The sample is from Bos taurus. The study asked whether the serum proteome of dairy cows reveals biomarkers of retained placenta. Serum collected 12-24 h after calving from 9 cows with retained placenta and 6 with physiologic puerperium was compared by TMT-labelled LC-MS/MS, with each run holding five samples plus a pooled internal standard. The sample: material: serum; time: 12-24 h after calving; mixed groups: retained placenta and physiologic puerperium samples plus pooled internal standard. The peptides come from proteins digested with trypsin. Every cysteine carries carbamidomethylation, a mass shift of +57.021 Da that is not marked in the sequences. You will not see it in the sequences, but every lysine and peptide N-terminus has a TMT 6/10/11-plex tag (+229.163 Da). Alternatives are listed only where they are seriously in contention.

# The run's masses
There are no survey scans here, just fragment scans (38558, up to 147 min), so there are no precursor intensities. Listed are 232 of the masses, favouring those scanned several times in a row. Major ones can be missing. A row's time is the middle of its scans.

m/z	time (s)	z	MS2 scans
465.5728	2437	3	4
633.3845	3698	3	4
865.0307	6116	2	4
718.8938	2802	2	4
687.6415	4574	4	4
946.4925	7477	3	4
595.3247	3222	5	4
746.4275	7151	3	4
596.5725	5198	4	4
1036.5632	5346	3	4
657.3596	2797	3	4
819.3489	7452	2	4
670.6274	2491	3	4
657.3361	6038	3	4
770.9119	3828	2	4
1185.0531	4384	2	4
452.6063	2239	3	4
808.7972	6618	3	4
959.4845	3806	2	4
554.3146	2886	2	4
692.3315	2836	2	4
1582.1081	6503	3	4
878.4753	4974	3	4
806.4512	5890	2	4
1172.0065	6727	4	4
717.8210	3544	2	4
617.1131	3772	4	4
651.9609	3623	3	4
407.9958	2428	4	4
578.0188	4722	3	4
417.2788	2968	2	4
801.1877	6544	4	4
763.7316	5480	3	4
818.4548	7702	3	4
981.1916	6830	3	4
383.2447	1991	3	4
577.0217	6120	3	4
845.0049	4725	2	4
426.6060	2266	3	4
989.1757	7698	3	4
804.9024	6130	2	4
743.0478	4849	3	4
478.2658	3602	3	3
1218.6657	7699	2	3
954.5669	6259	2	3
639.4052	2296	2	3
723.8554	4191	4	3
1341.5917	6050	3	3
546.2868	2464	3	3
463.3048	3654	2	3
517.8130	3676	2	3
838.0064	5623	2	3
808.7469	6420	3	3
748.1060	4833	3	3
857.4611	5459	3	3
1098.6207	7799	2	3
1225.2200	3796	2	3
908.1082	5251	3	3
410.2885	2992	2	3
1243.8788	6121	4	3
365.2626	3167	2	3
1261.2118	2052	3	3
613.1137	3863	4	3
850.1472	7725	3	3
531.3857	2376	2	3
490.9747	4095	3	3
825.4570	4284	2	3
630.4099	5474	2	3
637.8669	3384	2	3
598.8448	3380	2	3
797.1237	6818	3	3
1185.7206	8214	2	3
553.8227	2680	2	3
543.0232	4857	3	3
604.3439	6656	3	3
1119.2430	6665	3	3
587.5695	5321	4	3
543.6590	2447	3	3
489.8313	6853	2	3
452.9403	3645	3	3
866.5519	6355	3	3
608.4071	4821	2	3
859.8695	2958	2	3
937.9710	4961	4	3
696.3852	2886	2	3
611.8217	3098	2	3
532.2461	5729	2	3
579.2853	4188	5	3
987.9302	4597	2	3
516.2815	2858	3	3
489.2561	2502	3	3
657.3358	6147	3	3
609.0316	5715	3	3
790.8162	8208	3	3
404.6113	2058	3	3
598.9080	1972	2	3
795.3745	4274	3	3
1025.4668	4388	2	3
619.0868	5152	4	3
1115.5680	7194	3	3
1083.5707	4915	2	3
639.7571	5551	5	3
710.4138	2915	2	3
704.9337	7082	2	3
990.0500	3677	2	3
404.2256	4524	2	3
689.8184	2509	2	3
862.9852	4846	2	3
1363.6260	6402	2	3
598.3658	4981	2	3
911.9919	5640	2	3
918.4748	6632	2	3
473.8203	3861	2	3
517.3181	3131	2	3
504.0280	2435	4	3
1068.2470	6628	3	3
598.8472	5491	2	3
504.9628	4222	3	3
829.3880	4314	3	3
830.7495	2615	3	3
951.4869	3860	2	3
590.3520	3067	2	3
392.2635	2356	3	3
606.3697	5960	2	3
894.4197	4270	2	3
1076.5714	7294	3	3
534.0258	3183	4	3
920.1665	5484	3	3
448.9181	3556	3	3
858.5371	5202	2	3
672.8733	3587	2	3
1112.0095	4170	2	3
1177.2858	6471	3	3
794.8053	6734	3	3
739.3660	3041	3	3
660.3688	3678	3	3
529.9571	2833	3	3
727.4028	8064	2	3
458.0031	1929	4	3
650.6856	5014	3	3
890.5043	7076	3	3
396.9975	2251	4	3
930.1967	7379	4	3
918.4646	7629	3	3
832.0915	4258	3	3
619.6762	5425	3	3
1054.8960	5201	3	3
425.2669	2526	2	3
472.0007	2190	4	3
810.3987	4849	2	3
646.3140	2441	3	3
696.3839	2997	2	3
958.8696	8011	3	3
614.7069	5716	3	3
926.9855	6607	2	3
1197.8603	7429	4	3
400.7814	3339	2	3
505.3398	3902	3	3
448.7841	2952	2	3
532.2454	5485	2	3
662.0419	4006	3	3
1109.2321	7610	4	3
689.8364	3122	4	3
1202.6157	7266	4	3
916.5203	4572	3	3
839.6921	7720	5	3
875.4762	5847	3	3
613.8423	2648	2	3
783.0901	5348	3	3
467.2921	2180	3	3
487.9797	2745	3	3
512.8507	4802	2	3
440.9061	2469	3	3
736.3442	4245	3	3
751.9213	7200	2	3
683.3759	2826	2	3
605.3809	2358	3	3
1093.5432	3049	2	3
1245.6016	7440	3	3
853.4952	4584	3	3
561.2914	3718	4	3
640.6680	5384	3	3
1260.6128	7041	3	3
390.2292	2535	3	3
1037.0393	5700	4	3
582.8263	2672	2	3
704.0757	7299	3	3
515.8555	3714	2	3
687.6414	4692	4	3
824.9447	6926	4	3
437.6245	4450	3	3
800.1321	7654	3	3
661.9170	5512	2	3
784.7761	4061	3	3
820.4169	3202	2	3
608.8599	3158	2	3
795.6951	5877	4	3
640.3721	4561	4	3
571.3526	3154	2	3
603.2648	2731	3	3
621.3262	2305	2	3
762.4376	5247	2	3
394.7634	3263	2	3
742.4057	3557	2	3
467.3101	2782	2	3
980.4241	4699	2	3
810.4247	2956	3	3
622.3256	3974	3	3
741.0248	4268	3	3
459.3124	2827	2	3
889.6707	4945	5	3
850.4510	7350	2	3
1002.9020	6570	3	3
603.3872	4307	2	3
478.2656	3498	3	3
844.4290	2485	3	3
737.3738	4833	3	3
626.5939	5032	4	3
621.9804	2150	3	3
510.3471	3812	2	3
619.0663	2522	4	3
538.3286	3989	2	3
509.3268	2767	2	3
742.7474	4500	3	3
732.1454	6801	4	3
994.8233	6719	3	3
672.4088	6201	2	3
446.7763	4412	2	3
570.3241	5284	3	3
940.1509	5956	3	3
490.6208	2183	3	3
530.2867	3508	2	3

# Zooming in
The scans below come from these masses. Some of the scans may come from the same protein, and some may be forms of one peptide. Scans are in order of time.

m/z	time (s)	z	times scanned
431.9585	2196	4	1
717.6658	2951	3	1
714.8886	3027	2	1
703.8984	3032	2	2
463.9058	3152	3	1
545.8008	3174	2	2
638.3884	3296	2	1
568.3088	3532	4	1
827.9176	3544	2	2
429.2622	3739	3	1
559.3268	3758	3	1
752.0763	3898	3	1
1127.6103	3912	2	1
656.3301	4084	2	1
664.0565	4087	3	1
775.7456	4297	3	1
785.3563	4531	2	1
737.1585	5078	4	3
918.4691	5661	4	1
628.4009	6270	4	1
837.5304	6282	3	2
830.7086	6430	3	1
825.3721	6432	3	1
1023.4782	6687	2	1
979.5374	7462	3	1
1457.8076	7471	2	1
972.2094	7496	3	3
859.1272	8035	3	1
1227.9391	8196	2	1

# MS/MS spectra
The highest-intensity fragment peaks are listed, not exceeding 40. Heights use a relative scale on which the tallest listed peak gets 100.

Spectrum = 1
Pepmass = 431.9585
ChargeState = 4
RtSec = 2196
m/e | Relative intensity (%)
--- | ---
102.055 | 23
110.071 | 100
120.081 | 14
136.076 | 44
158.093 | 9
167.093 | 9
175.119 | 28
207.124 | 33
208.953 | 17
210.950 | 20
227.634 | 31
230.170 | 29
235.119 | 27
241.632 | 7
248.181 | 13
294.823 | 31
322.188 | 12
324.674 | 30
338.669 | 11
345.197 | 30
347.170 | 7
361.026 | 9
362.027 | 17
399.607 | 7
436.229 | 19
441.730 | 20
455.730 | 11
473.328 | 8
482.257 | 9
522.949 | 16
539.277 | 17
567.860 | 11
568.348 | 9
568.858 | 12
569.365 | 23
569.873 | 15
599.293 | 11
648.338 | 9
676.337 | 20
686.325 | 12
Peak annotations: 102.055 [immonium E]; 110.071 [immonium H]; 120.081 [immonium F]; 136.076 [immonium Y]; 158.093 [y1-NH3]; 175.119 [y1]; 207.124 [internal HP-CO]; 230.170 [intact tag]; 235.119 [internal HP]; 241.632 [b2++]; 322.188 [y2]; 338.669 [b4++]; 345.197 [b1]; 347.170 [b7+++]; 436.229 [y3]; 455.730 [b6++]; 482.257 [b2]; 539.277 [b3]; 599.293 [y4]; 648.338 [a4]; 676.337 [b4]; 686.325 [y5]
Best candidate: DHGHPHESYNFR (prob. 0.99)

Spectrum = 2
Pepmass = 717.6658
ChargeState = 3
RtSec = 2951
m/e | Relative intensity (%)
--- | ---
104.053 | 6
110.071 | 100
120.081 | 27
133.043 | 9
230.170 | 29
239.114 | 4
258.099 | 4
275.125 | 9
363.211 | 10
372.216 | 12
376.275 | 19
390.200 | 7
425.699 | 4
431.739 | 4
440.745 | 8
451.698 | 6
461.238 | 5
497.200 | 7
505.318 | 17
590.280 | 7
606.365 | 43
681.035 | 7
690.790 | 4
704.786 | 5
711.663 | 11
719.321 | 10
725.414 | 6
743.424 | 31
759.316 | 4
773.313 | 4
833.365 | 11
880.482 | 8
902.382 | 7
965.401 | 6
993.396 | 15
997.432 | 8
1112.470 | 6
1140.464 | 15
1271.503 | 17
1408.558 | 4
Peak annotations: 104.053 [immonium M]; 110.071 [immonium H]; 120.081 [immonium F]; 133.043 [immonium C(cam)]; 230.170 [intact tag]; 239.114 [internal HT]; 275.125 [internal HH]; 363.211 [y4-H2O++]; 372.216 [y4++]; 376.275 [y1]; 390.200 [b1]; 431.739 [y5-H2O++]; 440.745 [y5++]; 461.238 [b2]; 505.318 [y2]; 590.280 [b3]; 606.365 [y3]; 704.786 [b9++]; 711.663 [precursor-H2O+++]; 719.321 [b4]; 725.414 [y4-H2O]; 743.424 [y4]; 773.313 [b10++]; 833.365 [b5]; 880.482 [y5]; 965.401 [a6]; 993.396 [b6]; 1112.470 [a7]; 1140.464 [b7]; 1271.503 [b8]; 1408.558 [b9]
Best candidate: CAEENCFMHHTEK (prob. 0.99)

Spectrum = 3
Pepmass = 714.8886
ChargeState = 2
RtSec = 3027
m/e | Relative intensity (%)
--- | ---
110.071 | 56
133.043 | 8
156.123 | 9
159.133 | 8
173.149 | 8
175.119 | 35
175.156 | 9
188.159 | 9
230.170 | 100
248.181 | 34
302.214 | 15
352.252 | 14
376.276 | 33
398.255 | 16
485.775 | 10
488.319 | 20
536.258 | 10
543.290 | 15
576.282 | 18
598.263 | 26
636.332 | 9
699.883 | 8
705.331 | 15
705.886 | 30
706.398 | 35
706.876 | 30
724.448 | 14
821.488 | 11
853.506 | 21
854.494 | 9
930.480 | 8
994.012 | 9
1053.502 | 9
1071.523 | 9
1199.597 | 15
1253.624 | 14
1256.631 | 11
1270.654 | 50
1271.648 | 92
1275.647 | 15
Peak annotations: none
Best candidate: unassigned

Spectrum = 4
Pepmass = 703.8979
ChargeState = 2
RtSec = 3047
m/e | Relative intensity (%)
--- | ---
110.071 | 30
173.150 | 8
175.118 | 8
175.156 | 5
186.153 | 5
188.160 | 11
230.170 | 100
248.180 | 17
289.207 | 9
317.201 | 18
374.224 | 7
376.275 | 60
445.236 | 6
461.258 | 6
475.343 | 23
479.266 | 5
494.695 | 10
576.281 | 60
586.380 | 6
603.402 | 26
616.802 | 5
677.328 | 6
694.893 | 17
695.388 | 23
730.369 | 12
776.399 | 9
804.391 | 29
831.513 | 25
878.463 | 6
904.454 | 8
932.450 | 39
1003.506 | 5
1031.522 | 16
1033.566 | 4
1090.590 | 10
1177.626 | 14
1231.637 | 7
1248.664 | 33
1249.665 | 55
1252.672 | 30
Peak annotations: 230.170 [intact tag]; 289.207 [a1]; 317.201 [b1]; 374.224 [b2]; 376.275 [y1]; 461.258 [b3]; 475.343 [y2]; 576.281 [b4]; 586.380 [y3-NH3]; 603.402 [y3]; 694.893 [precursor-H2O++]; 695.388 [precursor-NH3++]; 776.399 [a6]; 804.391 [b6]; 831.513 [y5]; 904.454 [a7]; 932.450 [b7]; 1031.522 [b8]; 1033.566 [y7]; 1090.590 [y8]
Best candidate: SGSDEVQVK (prob. 0.99)

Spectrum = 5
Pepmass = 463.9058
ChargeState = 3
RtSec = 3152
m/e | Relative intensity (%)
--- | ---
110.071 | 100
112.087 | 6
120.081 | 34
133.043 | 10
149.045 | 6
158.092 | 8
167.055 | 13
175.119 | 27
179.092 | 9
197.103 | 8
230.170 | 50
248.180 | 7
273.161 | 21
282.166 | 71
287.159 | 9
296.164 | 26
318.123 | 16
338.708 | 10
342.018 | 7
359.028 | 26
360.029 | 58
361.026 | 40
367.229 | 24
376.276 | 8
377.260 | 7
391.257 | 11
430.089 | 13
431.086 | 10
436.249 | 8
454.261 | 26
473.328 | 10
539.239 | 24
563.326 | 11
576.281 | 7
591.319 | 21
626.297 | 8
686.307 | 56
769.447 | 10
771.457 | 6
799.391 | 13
Peak annotations: 110.071 [immonium H]; 112.087 [immonium R-NH3]; 120.081 [immonium F]; 133.043 [immonium C(cam)]; 158.092 [y1-NH3]; 175.119 [y1]; 230.170 [intact tag]; 287.159 [b3-H2O++]; 296.164 [b3++]; 318.123 [y2-NH3]; 367.229 [b1]; 436.249 [b2-H2O]; 454.261 [b2]; 539.239 [y4]; 563.326 [a3]; 591.319 [b3]; 686.307 [y5]; 799.391 [y6]
Best candidate: HSHIFGFCR (prob. 0.99)

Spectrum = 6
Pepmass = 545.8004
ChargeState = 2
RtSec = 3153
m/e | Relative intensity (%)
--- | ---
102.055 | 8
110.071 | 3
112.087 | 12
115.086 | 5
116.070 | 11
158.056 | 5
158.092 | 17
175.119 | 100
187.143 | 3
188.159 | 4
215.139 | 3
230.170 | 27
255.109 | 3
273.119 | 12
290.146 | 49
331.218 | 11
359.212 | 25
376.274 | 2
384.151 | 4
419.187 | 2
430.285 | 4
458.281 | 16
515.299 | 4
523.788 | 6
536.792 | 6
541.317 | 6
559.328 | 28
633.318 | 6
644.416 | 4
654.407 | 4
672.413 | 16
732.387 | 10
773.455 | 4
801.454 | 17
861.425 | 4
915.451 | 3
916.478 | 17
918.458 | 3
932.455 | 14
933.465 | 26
Peak annotations: 102.055 [immonium E]; 112.087 [immonium R-NH3]; 158.092 [y1-NH3]; 175.119 [y1]; 187.143 [internal TL-CO]; 215.139 [internal TL]; 230.170 [intact tag]; 273.119 [y2-NH3]; 290.146 [y2]; 331.218 [a1]; 359.212 [b1]; 419.187 [y3]; 430.285 [a2]; 458.281 [b2]; 536.792 [precursor-H2O++]; 541.317 [b3-H2O]; 559.328 [b3]; 633.318 [y5]; 644.416 [a4]; 654.407 [b4-H2O]; 672.413 [b4]; 732.387 [y6]; 773.455 [a5]; 801.454 [b5]; 916.478 [b6]
Best candidate: EVTLEDR (prob. 0.99)

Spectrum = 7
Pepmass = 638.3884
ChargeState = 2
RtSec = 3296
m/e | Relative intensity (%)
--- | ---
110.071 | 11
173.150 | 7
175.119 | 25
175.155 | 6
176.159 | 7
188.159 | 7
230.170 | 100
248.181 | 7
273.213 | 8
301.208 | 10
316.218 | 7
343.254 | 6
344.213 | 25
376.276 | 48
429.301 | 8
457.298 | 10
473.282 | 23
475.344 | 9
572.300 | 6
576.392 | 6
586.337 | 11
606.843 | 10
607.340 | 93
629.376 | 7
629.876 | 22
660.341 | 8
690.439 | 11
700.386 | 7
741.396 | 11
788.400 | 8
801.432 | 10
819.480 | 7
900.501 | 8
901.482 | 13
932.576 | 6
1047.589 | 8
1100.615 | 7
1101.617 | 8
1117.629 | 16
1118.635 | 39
Peak annotations: 230.170 [intact tag]; 316.218 [a1]; 344.213 [b1]; 376.276 [y1]; 429.301 [a2]; 457.298 [b2]; 475.344 [y2]; 576.392 [y3]; 586.337 [b3]; 629.876 [precursor-NH3++]; 690.439 [y4]; 700.386 [b4]; 801.432 [b5]; 819.480 [y5]; 900.501 [b6]
Best candidate: NLENTVK (prob. 0.99)

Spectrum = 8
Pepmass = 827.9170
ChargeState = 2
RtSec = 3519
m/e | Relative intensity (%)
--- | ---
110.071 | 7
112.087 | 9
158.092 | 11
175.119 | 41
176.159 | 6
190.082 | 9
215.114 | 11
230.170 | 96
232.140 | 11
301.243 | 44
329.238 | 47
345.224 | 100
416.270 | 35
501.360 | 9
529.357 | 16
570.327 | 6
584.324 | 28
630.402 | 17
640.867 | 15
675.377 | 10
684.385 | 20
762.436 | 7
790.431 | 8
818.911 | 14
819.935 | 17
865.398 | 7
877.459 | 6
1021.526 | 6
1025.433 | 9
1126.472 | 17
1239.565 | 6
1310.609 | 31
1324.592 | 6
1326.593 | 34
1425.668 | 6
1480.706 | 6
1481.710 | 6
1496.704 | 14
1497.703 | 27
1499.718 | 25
Peak annotations: none
Best candidate: unidentified

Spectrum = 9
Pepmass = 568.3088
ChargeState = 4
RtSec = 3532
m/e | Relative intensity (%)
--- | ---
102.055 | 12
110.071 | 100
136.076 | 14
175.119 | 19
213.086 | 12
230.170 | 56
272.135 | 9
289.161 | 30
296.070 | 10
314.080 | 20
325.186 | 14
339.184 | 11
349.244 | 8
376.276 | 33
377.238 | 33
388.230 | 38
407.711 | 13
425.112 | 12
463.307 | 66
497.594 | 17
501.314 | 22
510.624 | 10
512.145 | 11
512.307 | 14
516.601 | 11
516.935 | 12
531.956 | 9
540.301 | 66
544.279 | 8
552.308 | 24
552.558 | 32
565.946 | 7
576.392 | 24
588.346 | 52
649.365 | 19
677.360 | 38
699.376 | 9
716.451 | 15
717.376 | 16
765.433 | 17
Peak annotations: 102.055 [immonium E]; 110.071 [immonium H]; 136.076 [immonium Y]; 213.086 [internal PD]; 230.170 [intact tag]; 339.184 [b3++]; 349.244 [a1]; 376.276 [y1]; 377.238 [b1]; 463.307 [y2]; 497.594 [b8+++]; 512.307 [a2]; 516.601 [b9+++]; 516.935 [b9+++ isotope]; 531.956 [y10+++]; 540.301 [b2]; 552.308 [precursor-CH4SO++++]; 552.558 [precursor-CH4SO++++ isotope]; 576.392 [y3]; 649.365 [a3]; 677.360 [b3]; 716.451 [y5-CH4SO]
Best candidate: FYHPDKEDGM[Oxidation]LSK (prob. 0.98)

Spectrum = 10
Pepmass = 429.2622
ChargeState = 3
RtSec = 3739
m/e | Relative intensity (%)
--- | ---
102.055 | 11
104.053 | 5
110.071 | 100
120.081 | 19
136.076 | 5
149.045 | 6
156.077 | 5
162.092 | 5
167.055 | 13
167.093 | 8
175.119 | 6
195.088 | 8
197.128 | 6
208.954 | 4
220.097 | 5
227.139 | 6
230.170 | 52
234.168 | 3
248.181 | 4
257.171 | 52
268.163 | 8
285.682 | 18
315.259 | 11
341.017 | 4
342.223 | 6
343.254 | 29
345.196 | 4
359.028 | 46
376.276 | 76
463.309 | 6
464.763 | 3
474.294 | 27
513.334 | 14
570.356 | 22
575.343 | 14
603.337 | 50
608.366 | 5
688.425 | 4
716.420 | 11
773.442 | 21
Peak annotations: 102.055 [immonium E]; 104.053 [immonium M]; 110.071 [immonium H]; 167.093 [internal GH-CO]; 195.088 [internal GH]; 230.170 [intact tag]; 257.171 [y2++]; 285.682 [y3++]; 315.259 [a1]; 342.223 [y4++]; 343.254 [b1]; 376.276 [y1]; 474.294 [b2]; 513.334 [y2]; 570.356 [y3]; 575.343 [a3]; 603.337 [b3]; 688.425 [a4]; 716.420 [b4]; 773.442 [b5]
Best candidate: LMELGHK (prob. 0.99)

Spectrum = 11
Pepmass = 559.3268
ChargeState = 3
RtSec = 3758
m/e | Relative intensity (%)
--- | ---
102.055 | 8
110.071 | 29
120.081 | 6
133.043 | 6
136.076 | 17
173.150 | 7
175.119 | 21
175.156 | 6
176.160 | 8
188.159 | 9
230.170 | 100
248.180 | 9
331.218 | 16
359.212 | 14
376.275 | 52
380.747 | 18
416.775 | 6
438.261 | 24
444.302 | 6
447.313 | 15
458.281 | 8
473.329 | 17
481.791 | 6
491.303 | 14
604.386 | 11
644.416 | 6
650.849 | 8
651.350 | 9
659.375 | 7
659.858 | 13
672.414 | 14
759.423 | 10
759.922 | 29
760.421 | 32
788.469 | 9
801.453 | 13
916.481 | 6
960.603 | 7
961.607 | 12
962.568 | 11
Compared with scan 6, the neutral mass is about 585.37 Da heavier. Shared peaks include that scan's b1, b2, b4, b5 and b6.
Peak annotations: 102.055 [immonium E]; 230.170 [intact tag]; 331.218 [a1]; 359.212 [b1]; 376.275 [y1]; 380.747 [y4++]; 438.261 [y5++]; 458.281 [b2]; 491.303 [y2]; 604.386 [y3]; 644.416 [a4]; 650.849 [b9++]; 651.350 [b9++ isotope]; 672.414 [b4]; 801.453 [b5]; 916.481 [b6]
Best candidate: EVTLEDRLDK (prob. 0.99)

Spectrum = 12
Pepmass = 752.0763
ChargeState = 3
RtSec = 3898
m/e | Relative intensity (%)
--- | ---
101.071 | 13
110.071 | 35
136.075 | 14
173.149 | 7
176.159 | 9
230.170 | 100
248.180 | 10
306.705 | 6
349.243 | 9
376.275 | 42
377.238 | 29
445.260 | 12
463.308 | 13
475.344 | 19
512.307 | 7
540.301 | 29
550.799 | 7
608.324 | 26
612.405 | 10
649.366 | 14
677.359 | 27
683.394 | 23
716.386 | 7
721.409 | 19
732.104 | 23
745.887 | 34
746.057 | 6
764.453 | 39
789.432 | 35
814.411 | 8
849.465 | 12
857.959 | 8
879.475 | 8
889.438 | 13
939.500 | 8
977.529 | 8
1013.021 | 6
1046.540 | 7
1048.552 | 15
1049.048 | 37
Compared with scan 9, this peptide measures about 16.00 Da lighter. Shared peaks include that scan's b1, b2, b3, y1 and y2.
Peak annotations: 110.071 [immonium H]; 136.075 [immonium Y]; 230.170 [intact tag]; 349.243 [a1]; 376.275 [y1]; 377.238 [b1]; 463.308 [y2]; 512.307 [a2]; 540.301 [b2]; 649.366 [a3]; 677.359 [b3]; 683.394 [y8++]; 745.887 [b8++]; 764.453 [y5]; 789.432 [y10++]; 814.411 [internal PDKED]; 857.959 [y11++]; 879.475 [y6]; 889.438 [b5]; 939.500 [y12++]
Best candidate: FYHPDKEDGMLSK (prob. 0.99)

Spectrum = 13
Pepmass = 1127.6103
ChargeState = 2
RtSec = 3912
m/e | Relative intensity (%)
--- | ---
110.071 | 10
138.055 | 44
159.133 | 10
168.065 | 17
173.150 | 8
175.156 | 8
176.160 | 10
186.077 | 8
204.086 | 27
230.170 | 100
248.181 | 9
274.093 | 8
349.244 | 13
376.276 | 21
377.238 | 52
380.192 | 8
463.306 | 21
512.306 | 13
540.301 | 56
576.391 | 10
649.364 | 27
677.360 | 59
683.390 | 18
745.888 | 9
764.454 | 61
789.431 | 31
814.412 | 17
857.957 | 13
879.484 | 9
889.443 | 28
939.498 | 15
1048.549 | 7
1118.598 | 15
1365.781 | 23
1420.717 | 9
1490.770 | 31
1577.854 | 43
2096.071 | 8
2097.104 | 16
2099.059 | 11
Same neutral mass as scan 12, at another charge and at about the same time. Recurring here: scan 12's y1, y2, y5, y6, y8++, y10++, y11++ and y12++.
Peak annotations: 110.071 [immonium H]; 230.170 [intact tag]; 349.244 [a1]; 376.276 [y1]; 377.238 [b1]; 463.306 [y2]; 512.306 [a2]; 540.301 [b2]; 576.391 [y3]; 649.364 [a3]; 677.360 [b3]; 683.390 [y8++]; 745.888 [b8++]; 764.454 [y5]; 789.431 [y10++]; 814.412 [internal PDKED]; 857.957 [y11++]; 879.484 [y6]; 889.443 [b5]; 939.498 [y12++]; 1118.598 [precursor-H2O++]; 1365.781 [y8]; 1490.770 [b8]; 1577.854 [y10]
Best candidate: FYHPDKEDGMLSK (prob. 0.99)

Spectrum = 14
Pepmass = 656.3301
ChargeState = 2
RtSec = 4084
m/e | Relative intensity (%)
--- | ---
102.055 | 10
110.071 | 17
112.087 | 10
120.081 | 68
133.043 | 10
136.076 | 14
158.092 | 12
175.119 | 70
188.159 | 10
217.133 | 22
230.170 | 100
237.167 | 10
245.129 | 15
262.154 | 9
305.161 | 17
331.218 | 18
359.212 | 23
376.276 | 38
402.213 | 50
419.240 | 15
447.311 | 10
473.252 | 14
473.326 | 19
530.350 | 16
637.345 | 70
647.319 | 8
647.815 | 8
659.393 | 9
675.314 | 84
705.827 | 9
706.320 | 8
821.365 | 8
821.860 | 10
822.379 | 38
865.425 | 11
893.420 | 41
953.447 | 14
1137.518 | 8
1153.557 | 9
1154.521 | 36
Peak annotations: 102.055 [immonium E]; 112.087 [immonium R-NH3]; 120.081 [immonium F]; 158.092 [y1-NH3]; 175.119 [y1]; 217.133 [internal PF-CO]; 230.170 [intact tag]; 245.129 [internal PF]; 305.161 [y2-NH3]; 331.218 [a1]; 359.212 [b1]; 402.213 [y3-NH3]; 419.240 [y3]; 473.252 [b2]; 637.345 [y5]; 647.319 [precursor-H2O++]; 647.815 [precursor-NH3++]; 675.314 [b4]; 822.379 [b5]; 865.425 [a6]; 893.420 [b6]; 953.447 [y8]
Best candidate: ENSDFAPFR (prob. 0.99)

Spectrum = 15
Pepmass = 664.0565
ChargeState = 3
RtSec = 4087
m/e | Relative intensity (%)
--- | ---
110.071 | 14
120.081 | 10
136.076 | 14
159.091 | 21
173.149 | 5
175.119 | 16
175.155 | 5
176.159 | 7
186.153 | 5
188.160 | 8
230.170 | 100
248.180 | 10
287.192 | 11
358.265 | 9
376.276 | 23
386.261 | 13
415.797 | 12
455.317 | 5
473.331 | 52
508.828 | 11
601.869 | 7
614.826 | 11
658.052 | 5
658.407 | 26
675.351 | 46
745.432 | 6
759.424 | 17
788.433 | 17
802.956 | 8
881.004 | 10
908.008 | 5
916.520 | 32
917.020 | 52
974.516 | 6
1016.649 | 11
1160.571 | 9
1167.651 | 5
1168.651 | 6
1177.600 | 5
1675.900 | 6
Peak annotations: 159.091 [immonium W]; 230.170 [intact tag]; 287.192 [b1]; 358.265 [a2]; 376.276 [y1]; 386.261 [b2]; 415.797 [y3++]; 455.317 [y2-H2O]; 473.331 [y2]; 508.828 [y5++]; 601.869 [y6++]; 658.052 [precursor-H2O+++]; 658.407 [y7++]; 675.351 [b5]; 759.424 [b10++]; 788.433 [b6]; 802.956 [y10++]; 974.516 [b7]; 1016.649 [y5]; 1160.571 [b9]
Best candidate: GVSSDLWGEKPK (prob. 0.99)

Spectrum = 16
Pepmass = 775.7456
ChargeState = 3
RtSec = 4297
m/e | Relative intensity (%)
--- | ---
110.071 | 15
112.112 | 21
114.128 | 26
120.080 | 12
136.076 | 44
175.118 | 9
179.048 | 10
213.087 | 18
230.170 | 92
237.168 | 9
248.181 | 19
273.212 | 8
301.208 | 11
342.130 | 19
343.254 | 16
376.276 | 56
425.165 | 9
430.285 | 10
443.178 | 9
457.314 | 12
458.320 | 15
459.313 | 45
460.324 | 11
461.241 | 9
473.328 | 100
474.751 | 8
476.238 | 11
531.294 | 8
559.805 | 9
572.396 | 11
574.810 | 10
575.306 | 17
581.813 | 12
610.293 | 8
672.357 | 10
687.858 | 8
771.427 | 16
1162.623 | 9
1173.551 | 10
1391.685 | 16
Peak annotations: 120.080 [immonium F]; 136.076 [immonium Y]; 230.170 [intact tag]; 237.168 [y2++]; 342.130 [internal PDE]; 376.276 [y1]; 443.178 [internal PDET]; 461.241 [internal TYVP]; 473.328 [y2]; 474.751 [b6++]; 531.294 [b7++]; 572.396 [y3]; 574.810 [b8++]
Best candidate: RPCFSALSPDETYVPK (prob. 0.40)

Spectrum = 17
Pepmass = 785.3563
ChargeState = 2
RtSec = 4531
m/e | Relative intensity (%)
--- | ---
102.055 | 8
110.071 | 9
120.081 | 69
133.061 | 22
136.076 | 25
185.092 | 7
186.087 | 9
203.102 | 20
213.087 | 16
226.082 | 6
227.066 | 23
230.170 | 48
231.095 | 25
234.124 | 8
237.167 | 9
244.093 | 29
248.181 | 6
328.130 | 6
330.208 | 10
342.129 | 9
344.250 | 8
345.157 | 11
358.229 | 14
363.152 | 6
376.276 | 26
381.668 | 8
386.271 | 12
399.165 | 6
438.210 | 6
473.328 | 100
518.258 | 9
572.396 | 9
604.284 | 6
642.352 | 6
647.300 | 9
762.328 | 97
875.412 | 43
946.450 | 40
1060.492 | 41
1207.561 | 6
Peak annotations: 102.055 [immonium E]; 120.081 [immonium F]; 133.061 [y1]; 186.087 [internal AN]; 203.102 [internal TE-CO]; 213.087 [internal TE-H2O]; 230.170 [intact tag]; 231.095 [internal TE]; 244.093 [y2-H2O]; 358.229 [b1]; 363.152 [y3]; 518.258 [b2]; 647.300 [b3]; 762.328 [b4]; 875.412 [b5]; 946.450 [b6]; 1060.492 [b7]; 1207.561 [b8]
Best candidate: QCEDLANFTEN (prob. 0.99)

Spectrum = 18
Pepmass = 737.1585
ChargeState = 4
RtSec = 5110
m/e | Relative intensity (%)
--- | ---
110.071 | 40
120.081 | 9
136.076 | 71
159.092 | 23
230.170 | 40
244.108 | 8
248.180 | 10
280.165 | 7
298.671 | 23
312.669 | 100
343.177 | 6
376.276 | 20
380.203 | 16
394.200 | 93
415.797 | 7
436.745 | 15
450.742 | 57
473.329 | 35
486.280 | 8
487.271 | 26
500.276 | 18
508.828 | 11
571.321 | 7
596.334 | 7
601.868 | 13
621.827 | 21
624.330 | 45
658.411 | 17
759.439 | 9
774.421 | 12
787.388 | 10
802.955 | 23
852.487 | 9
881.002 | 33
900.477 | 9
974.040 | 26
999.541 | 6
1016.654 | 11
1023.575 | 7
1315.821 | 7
Compared with scan 15, this peptide measures about 955.46 Da heavier. Shared peaks include that scan's y1, y2, y3++, y5, y5++, y6++, y7++ and y10++.
Peak annotations: 110.071 [immonium H]; 136.076 [immonium Y]; 159.092 [immonium W]; 230.170 [intact tag]; 244.108 [internal WG]; 312.669 [b4++]; 343.177 [internal VWG]; 376.276 [y1]; 394.200 [b5++]; 415.797 [y3++]; 450.742 [b6++]; 473.329 [y2]; 487.271 [b3]; 500.276 [b7++]; 508.828 [y5++]; 596.334 [a4]; 601.868 [y6++]; 621.827 [b9++]; 624.330 [b4]; 658.411 [y7++]; 759.439 [y9++]; 787.388 [b5]; 802.955 [y10++]; 852.487 [y11++]; 881.002 [y12++]; 900.477 [b6]; 974.040 [y13++]; 999.541 [b7]; 1016.654 [y5]; 1023.575 [y14++]; 1315.821 [y7]
Best candidate: EGAHYLVWGVSSDLWGEKPK (prob. 0.99)

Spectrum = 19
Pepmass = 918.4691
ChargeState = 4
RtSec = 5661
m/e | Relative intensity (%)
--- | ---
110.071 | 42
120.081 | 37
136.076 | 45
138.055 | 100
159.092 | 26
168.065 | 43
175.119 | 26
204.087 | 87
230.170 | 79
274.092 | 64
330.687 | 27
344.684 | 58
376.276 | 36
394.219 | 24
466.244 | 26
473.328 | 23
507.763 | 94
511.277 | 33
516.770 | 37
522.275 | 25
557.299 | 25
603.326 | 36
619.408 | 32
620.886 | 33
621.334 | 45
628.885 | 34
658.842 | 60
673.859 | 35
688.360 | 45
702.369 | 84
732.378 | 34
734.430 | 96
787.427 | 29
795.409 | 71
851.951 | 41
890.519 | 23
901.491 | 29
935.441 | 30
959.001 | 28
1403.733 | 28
Peak annotations: 110.071 [immonium H]; 120.081 [immonium F]; 136.076 [immonium Y]; 159.092 [immonium W]; 175.119 [y1]; 230.170 [intact tag]; 344.684 [b4++]; 394.219 [b5++]; 466.244 [b7++]; 507.763 [b8-H2O++]; 511.277 [y7++]; 516.770 [b8++]; 557.299 [b9-H2O++]; 619.408 [y3]; 658.842 [b11++]; 673.859 [y10++]; 688.360 [b4]; 702.369 [y11++]; 732.378 [b12++]; 734.430 [y4]; 787.427 [b5]; 795.409 [y12++]; 851.951 [y13++]; 901.491 [y14++]; 959.001 [y15++]; 1403.733 [y11]
Best candidate: FSSHVSGTVGQFYQDVLWGPLDTADDSKR (prob. 0.75)

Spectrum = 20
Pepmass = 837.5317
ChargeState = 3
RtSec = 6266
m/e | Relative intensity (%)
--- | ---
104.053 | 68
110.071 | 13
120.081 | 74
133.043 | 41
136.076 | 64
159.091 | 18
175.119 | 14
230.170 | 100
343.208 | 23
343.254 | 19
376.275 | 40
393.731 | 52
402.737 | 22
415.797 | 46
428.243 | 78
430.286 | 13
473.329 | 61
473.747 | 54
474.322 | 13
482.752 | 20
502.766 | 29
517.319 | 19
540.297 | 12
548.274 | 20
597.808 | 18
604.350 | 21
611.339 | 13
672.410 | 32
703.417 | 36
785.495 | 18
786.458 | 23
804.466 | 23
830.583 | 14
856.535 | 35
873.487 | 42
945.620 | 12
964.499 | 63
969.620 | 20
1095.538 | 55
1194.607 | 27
Peak annotations: 230.170 [intact tag]; 343.254 [b1]; 376.275 [y1]; 415.797 [y3++]; 430.286 [b2]; 473.329 [y2]; 672.410 [b4]; 785.495 [b5]; 830.583 [y3]; 856.535 [b6]; 945.620 [y4]; 969.620 [b7]
Best candidate: LSLEIALLELQIDKPK (prob. 0.99)

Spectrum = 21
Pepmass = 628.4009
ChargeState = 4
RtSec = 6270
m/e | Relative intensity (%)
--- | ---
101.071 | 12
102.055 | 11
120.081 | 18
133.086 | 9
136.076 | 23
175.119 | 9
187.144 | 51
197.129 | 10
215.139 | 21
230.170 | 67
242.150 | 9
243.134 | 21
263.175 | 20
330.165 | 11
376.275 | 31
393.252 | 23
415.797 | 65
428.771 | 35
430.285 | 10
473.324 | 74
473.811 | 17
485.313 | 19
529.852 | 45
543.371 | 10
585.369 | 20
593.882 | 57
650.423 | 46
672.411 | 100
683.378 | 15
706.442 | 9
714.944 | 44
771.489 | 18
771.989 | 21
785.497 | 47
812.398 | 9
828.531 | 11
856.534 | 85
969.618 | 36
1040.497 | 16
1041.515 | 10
Same neutral mass as scan 20, at another charge and at about the same time. The peaks in common include scan 20's b2, b4, b5, b6, b7, y1, y2 and y3++.
Peak annotations: 101.071 [immonium Q]; 102.055 [immonium E]; 215.139 [internal LE-CO]; 230.170 [intact tag]; 242.150 [internal LQ]; 243.134 [internal LE]; 330.165 [internal SLE]; 376.275 [y1]; 415.797 [y3++]; 430.285 [b2]; 473.324 [y2]; 529.852 [y5++]; 543.371 [b3]; 585.369 [y6-NH3++]; 593.882 [y6++]; 650.423 [y7++]; 672.411 [b4]; 714.944 [y8++]; 771.489 [y9++]; 771.989 [y9++ isotope]; 785.497 [b5]; 856.534 [b6]; 969.618 [b7]
Best candidate: LSLEIALLELQIDKPK (prob. 0.99)

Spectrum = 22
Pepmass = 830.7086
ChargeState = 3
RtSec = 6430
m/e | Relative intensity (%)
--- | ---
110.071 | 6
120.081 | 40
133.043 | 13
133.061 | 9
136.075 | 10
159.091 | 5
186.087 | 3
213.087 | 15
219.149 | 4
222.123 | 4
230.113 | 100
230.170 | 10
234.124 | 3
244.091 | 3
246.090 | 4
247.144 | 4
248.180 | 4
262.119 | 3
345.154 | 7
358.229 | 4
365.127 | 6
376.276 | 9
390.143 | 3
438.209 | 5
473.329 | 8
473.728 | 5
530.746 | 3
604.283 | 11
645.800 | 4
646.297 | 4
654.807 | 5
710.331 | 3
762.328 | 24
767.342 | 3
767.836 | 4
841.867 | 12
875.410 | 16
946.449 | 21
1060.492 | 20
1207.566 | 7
Compared with scan 17, this peptide measures about 920.41 Da heavier. Recurring here: scan 17's b1, b4, b5, b6, b7, b8 and y1.
Peak annotations: 120.081 [immonium F]; 133.043 [immonium C(cam)]; 133.061 [y1]; 186.087 [internal AN]; 213.087 [y2-NH3]; 219.149 [internal VF-CO]; 230.113 [y2]; 230.170 [intact tag]; 234.124 [internal NF-CO]; 244.091 [internal EN]; 247.144 [internal VF]; 262.119 [internal NF]; 358.229 [b1]; 365.127 [internal FGC]; 390.143 [y3]; 762.328 [b4]; 875.410 [b5]; 946.449 [b6]; 1060.492 [b7]; 1207.566 [b8]
Best candidate: QCEDLANFTENM[Oxidation]VVFGCPN (prob. 0.90)

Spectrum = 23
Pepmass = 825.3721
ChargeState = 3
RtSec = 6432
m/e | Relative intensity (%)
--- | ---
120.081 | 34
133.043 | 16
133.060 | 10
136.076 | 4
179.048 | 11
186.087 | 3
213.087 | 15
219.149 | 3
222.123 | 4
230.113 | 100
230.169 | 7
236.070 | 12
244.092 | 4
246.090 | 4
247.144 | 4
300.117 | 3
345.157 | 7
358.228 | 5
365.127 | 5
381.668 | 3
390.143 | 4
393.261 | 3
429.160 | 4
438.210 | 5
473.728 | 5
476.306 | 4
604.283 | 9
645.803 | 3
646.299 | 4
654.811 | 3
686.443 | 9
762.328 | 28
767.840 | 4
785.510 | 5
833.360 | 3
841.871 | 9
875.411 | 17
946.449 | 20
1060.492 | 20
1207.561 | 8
Against scan 22, this peptide measures about 16.01 Da lighter. The peaks in common include scan 22's b4, b5, b6, b7, b8, y1, y2 and y3.
Peak annotations: 120.081 [immonium F]; 133.043 [immonium C(cam)]; 133.060 [y1]; 186.087 [internal AN]; 213.087 [y2-NH3]; 219.149 [internal VF-CO]; 230.113 [y2]; 230.169 [intact tag]; 244.092 [internal EN]; 246.090 [internal NM]; 247.144 [internal VF]; 345.157 [internal NMV]; 358.228 [b1]; 365.127 [internal FGC]; 390.143 [y3]; 762.328 [b4]; 875.411 [b5]; 946.449 [b6]; 1060.492 [b7]; 1207.561 [b8]
Best candidate: QCEDLANFTENMVVFGCPN (prob. 0.99)

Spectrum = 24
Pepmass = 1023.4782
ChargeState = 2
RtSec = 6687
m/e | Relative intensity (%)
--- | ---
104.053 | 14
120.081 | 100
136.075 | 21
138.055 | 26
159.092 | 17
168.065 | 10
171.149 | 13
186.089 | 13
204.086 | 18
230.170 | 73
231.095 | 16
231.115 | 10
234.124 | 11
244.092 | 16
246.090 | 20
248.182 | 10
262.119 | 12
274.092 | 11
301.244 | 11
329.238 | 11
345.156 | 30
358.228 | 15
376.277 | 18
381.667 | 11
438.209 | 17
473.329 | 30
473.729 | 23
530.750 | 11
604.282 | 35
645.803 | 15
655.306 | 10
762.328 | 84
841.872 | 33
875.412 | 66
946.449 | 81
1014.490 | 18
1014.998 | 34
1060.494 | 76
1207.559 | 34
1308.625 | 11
Compared with scan 23, the neutral mass is about 428.15 Da lighter. Recurring here: scan 23's b1, b4, b5, b6, b7 and b8.
Peak annotations: 104.053 [immonium M]; 120.081 [immonium F]; 186.089 [internal AN]; 230.170 [intact tag]; 231.115 [internal MV]; 234.124 [internal NF-CO]; 244.092 [internal EN]; 246.090 [internal NM]; 262.119 [internal NF]; 345.156 [internal NMV]; 358.228 [b1]; 762.328 [b4]; 875.412 [b5]; 946.449 [b6]; 1060.494 [b7]; 1207.559 [b8]
Best candidate: QCEDLANFTENMVVF (prob. 0.99)

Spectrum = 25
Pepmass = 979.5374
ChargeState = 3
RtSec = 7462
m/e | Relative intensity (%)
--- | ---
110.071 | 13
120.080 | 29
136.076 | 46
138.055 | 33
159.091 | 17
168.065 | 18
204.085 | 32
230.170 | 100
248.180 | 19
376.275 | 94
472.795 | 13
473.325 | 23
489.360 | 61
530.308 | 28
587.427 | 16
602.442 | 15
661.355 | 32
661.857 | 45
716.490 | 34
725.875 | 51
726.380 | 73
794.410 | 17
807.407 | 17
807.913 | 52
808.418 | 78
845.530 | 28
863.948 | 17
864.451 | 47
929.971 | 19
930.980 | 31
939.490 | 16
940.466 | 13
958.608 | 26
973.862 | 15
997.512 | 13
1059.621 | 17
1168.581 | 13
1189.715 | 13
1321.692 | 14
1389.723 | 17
Peak annotations: none
Best candidate: no peptide assigned

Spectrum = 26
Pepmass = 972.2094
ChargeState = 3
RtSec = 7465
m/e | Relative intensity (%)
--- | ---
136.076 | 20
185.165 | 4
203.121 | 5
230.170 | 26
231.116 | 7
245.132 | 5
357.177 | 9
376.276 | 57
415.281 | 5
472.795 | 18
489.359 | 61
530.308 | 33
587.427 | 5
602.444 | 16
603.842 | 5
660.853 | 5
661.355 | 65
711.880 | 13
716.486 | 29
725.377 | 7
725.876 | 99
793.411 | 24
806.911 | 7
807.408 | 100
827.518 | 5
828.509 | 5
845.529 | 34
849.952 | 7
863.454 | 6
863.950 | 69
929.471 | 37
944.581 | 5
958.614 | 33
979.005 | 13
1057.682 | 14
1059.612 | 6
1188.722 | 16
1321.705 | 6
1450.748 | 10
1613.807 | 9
Peak annotations: 136.076 [immonium Y]; 203.121 [internal MV-CO]; 230.170 [intact tag]; 231.116 [internal MV]; 245.132 [internal IM]; 357.177 [internal IEN]; 376.276 [y1]; 415.281 [b3++]; 472.795 [b4++]; 489.359 [y2]; 530.308 [b5++]; 587.427 [b1]; 602.444 [y3]; 603.842 [b6++]; 661.355 [b7++]; 716.486 [y4]; 725.876 [b8++]; 807.408 [b9++]; 827.518 [y5-H2O]; 828.509 [y5-NH3]; 845.529 [y5]; 863.950 [b10++]; 929.471 [b11++]; 944.581 [b4]; 958.614 [y6]; 979.005 [b12++]; 1057.682 [y7]; 1059.612 [b5]; 1188.722 [y8]; 1321.705 [b7]; 1450.748 [b8]; 1613.807 [b9]
Best candidate: KLEDDFDEYIMVIENIIK (prob. 0.99)

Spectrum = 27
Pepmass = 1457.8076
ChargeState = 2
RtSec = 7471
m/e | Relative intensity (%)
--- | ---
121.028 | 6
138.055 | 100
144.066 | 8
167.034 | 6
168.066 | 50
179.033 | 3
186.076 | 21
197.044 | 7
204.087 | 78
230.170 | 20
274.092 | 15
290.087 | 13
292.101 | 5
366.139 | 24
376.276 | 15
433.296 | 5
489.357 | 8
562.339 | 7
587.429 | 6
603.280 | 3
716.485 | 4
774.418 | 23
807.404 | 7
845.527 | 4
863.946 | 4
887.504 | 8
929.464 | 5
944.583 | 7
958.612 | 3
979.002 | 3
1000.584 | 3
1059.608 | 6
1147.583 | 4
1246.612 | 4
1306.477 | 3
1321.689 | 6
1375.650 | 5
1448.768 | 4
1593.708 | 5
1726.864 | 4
The same neutral mass as scan 26, in a different charge state and at about the same time. The peaks in common include that scan's b10++, b11++, b12++, y1, y2, y4, y5 and y6.
Peak annotations: 230.170 [intact tag]; 376.276 [y1]; 489.357 [y2]; 587.429 [b1]; 716.485 [y4]; 807.404 [b9++]; 845.527 [y5]; 863.946 [b10++]; 929.464 [b11++]; 944.583 [b4]; 958.612 [y6]; 979.002 [b12++]; 1059.608 [b5]; 1321.689 [b7]; 1726.864 [b10]
Best candidate: KLEDDFDEYIMVIENIIK (prob. 0.99)

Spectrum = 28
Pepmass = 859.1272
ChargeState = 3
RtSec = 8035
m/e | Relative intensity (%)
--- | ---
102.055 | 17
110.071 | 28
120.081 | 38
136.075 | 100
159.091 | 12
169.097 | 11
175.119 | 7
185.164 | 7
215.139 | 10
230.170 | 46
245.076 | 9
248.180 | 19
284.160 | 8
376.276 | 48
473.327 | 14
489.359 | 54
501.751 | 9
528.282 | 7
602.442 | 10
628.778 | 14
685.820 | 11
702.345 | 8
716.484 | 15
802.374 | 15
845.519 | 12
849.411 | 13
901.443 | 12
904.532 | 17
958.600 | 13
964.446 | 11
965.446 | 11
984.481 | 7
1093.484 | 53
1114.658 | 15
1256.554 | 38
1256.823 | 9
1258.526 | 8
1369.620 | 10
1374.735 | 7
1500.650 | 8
Peak annotations: 102.055 [immonium E]; 120.081 [immonium F]; 136.075 [immonium Y]; 230.170 [intact tag]; 245.076 [internal ED]; 376.276 [y1]; 489.359 [y2]; 602.442 [y3]; 702.345 [b4]; 716.484 [y4]; 845.519 [y5]; 849.411 [b5]; 958.600 [y6]; 964.446 [b6]; 965.446 [b6 isotope]; 1093.484 [b7]; 1256.554 [b8]; 1369.620 [b9]
Best candidate: LEDDFDEYIM[Oxidation]VIENIIK via the M+2 peak (prob. 0.99)

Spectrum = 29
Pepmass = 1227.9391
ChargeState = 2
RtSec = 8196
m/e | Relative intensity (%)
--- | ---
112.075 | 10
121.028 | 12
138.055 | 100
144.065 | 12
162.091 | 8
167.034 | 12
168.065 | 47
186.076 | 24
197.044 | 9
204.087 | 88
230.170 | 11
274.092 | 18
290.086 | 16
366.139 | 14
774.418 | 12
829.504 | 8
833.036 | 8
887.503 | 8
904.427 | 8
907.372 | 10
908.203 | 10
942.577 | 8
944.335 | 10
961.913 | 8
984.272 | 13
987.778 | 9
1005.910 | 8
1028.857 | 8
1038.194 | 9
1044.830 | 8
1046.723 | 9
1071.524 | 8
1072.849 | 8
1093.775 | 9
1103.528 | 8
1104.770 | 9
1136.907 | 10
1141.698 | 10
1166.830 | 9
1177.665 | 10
Peak annotations: none
Best candidate: unknown

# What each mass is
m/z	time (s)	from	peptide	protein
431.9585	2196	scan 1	DHGHPHESYNFR	BTHRG
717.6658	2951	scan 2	CAEENCFMHHTEK	C3
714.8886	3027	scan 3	unknown	-
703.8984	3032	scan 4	SGSDEVQVK	C3
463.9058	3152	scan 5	HSHIFGFCR	BTHRG
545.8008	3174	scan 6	EVTLEDR	C3
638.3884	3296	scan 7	NLENTVK	GLYCAM1
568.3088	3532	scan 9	FYHPDKEDGM[Oxidation]LSK	C3
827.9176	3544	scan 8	unknown	-
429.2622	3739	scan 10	LMELGHK	GLYCAM1
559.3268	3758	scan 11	EVTLEDRLDK	C3
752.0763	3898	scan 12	FYHPDKEDGMLSK	C3
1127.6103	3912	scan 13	FYHPDKEDGMLSK	C3
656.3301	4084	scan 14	ENSDFAPFR	BTHRG
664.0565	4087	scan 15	GVSSDLWGEKPK	C3
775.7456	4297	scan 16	RPCFSALSPDETYVPK (only a guess)	-
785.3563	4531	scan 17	QCEDLANFTEN	C3
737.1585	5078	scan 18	EGAHYLVWGVSSDLWGEKPK	C3
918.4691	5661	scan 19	FSSHVSGTVGQFYQDVLWGPLDTADDSKR (uncertain)	-
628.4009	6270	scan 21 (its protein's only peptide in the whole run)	LSLEIALLELQIDKPK	C4b-binding protein alpha-like (Q1RMN9) (rests on one peptide)
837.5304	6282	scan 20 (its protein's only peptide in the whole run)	LSLEIALLELQIDKPK	C4b-binding protein alpha-like (Q1RMN9) (rests on one peptide)
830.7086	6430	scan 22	QCEDLANFTENM[Oxidation]VVFGCPN	C3
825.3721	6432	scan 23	QCEDLANFTENMVVFGCPN	C3
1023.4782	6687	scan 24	QCEDLANFTENMVVF	C3
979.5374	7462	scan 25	unknown	-
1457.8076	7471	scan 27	KLEDDFDEYIMVIENIIK	C3
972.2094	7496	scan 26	KLEDDFDEYIMVIENIIK	C3
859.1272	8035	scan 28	LEDDFDEYIM[Oxidation]VIENIIK via the M+2 peak	C3
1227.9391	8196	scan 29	unknown	-

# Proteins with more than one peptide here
- Scans 1, 5 and 14: 3 peptides of Histidine-rich glycoprotein (BTHRG, Q9BGU1). These scans cover residues 171-179, 214-222 and 288-299 of its 546 residues.
- Scans 2, 4, 6, 9, 11, 12, 13, 15, 17, 18, 22, 23, 24, 26, 27 and 28: 12 peptides of Complement C3 (C3, Q2UVX4). These scans cover residues 1490-1502, 1511-1533, 1551-1577, 1596-1615 and 1643-1661 of its 1661 residues.
- Scans 7 and 10: 2 peptides of Glycosylation-dependent cell adhesion molecule 1 (GLYCAM1, P80195). These scans cover residues 118-124 and 128-134 of its 153 residues.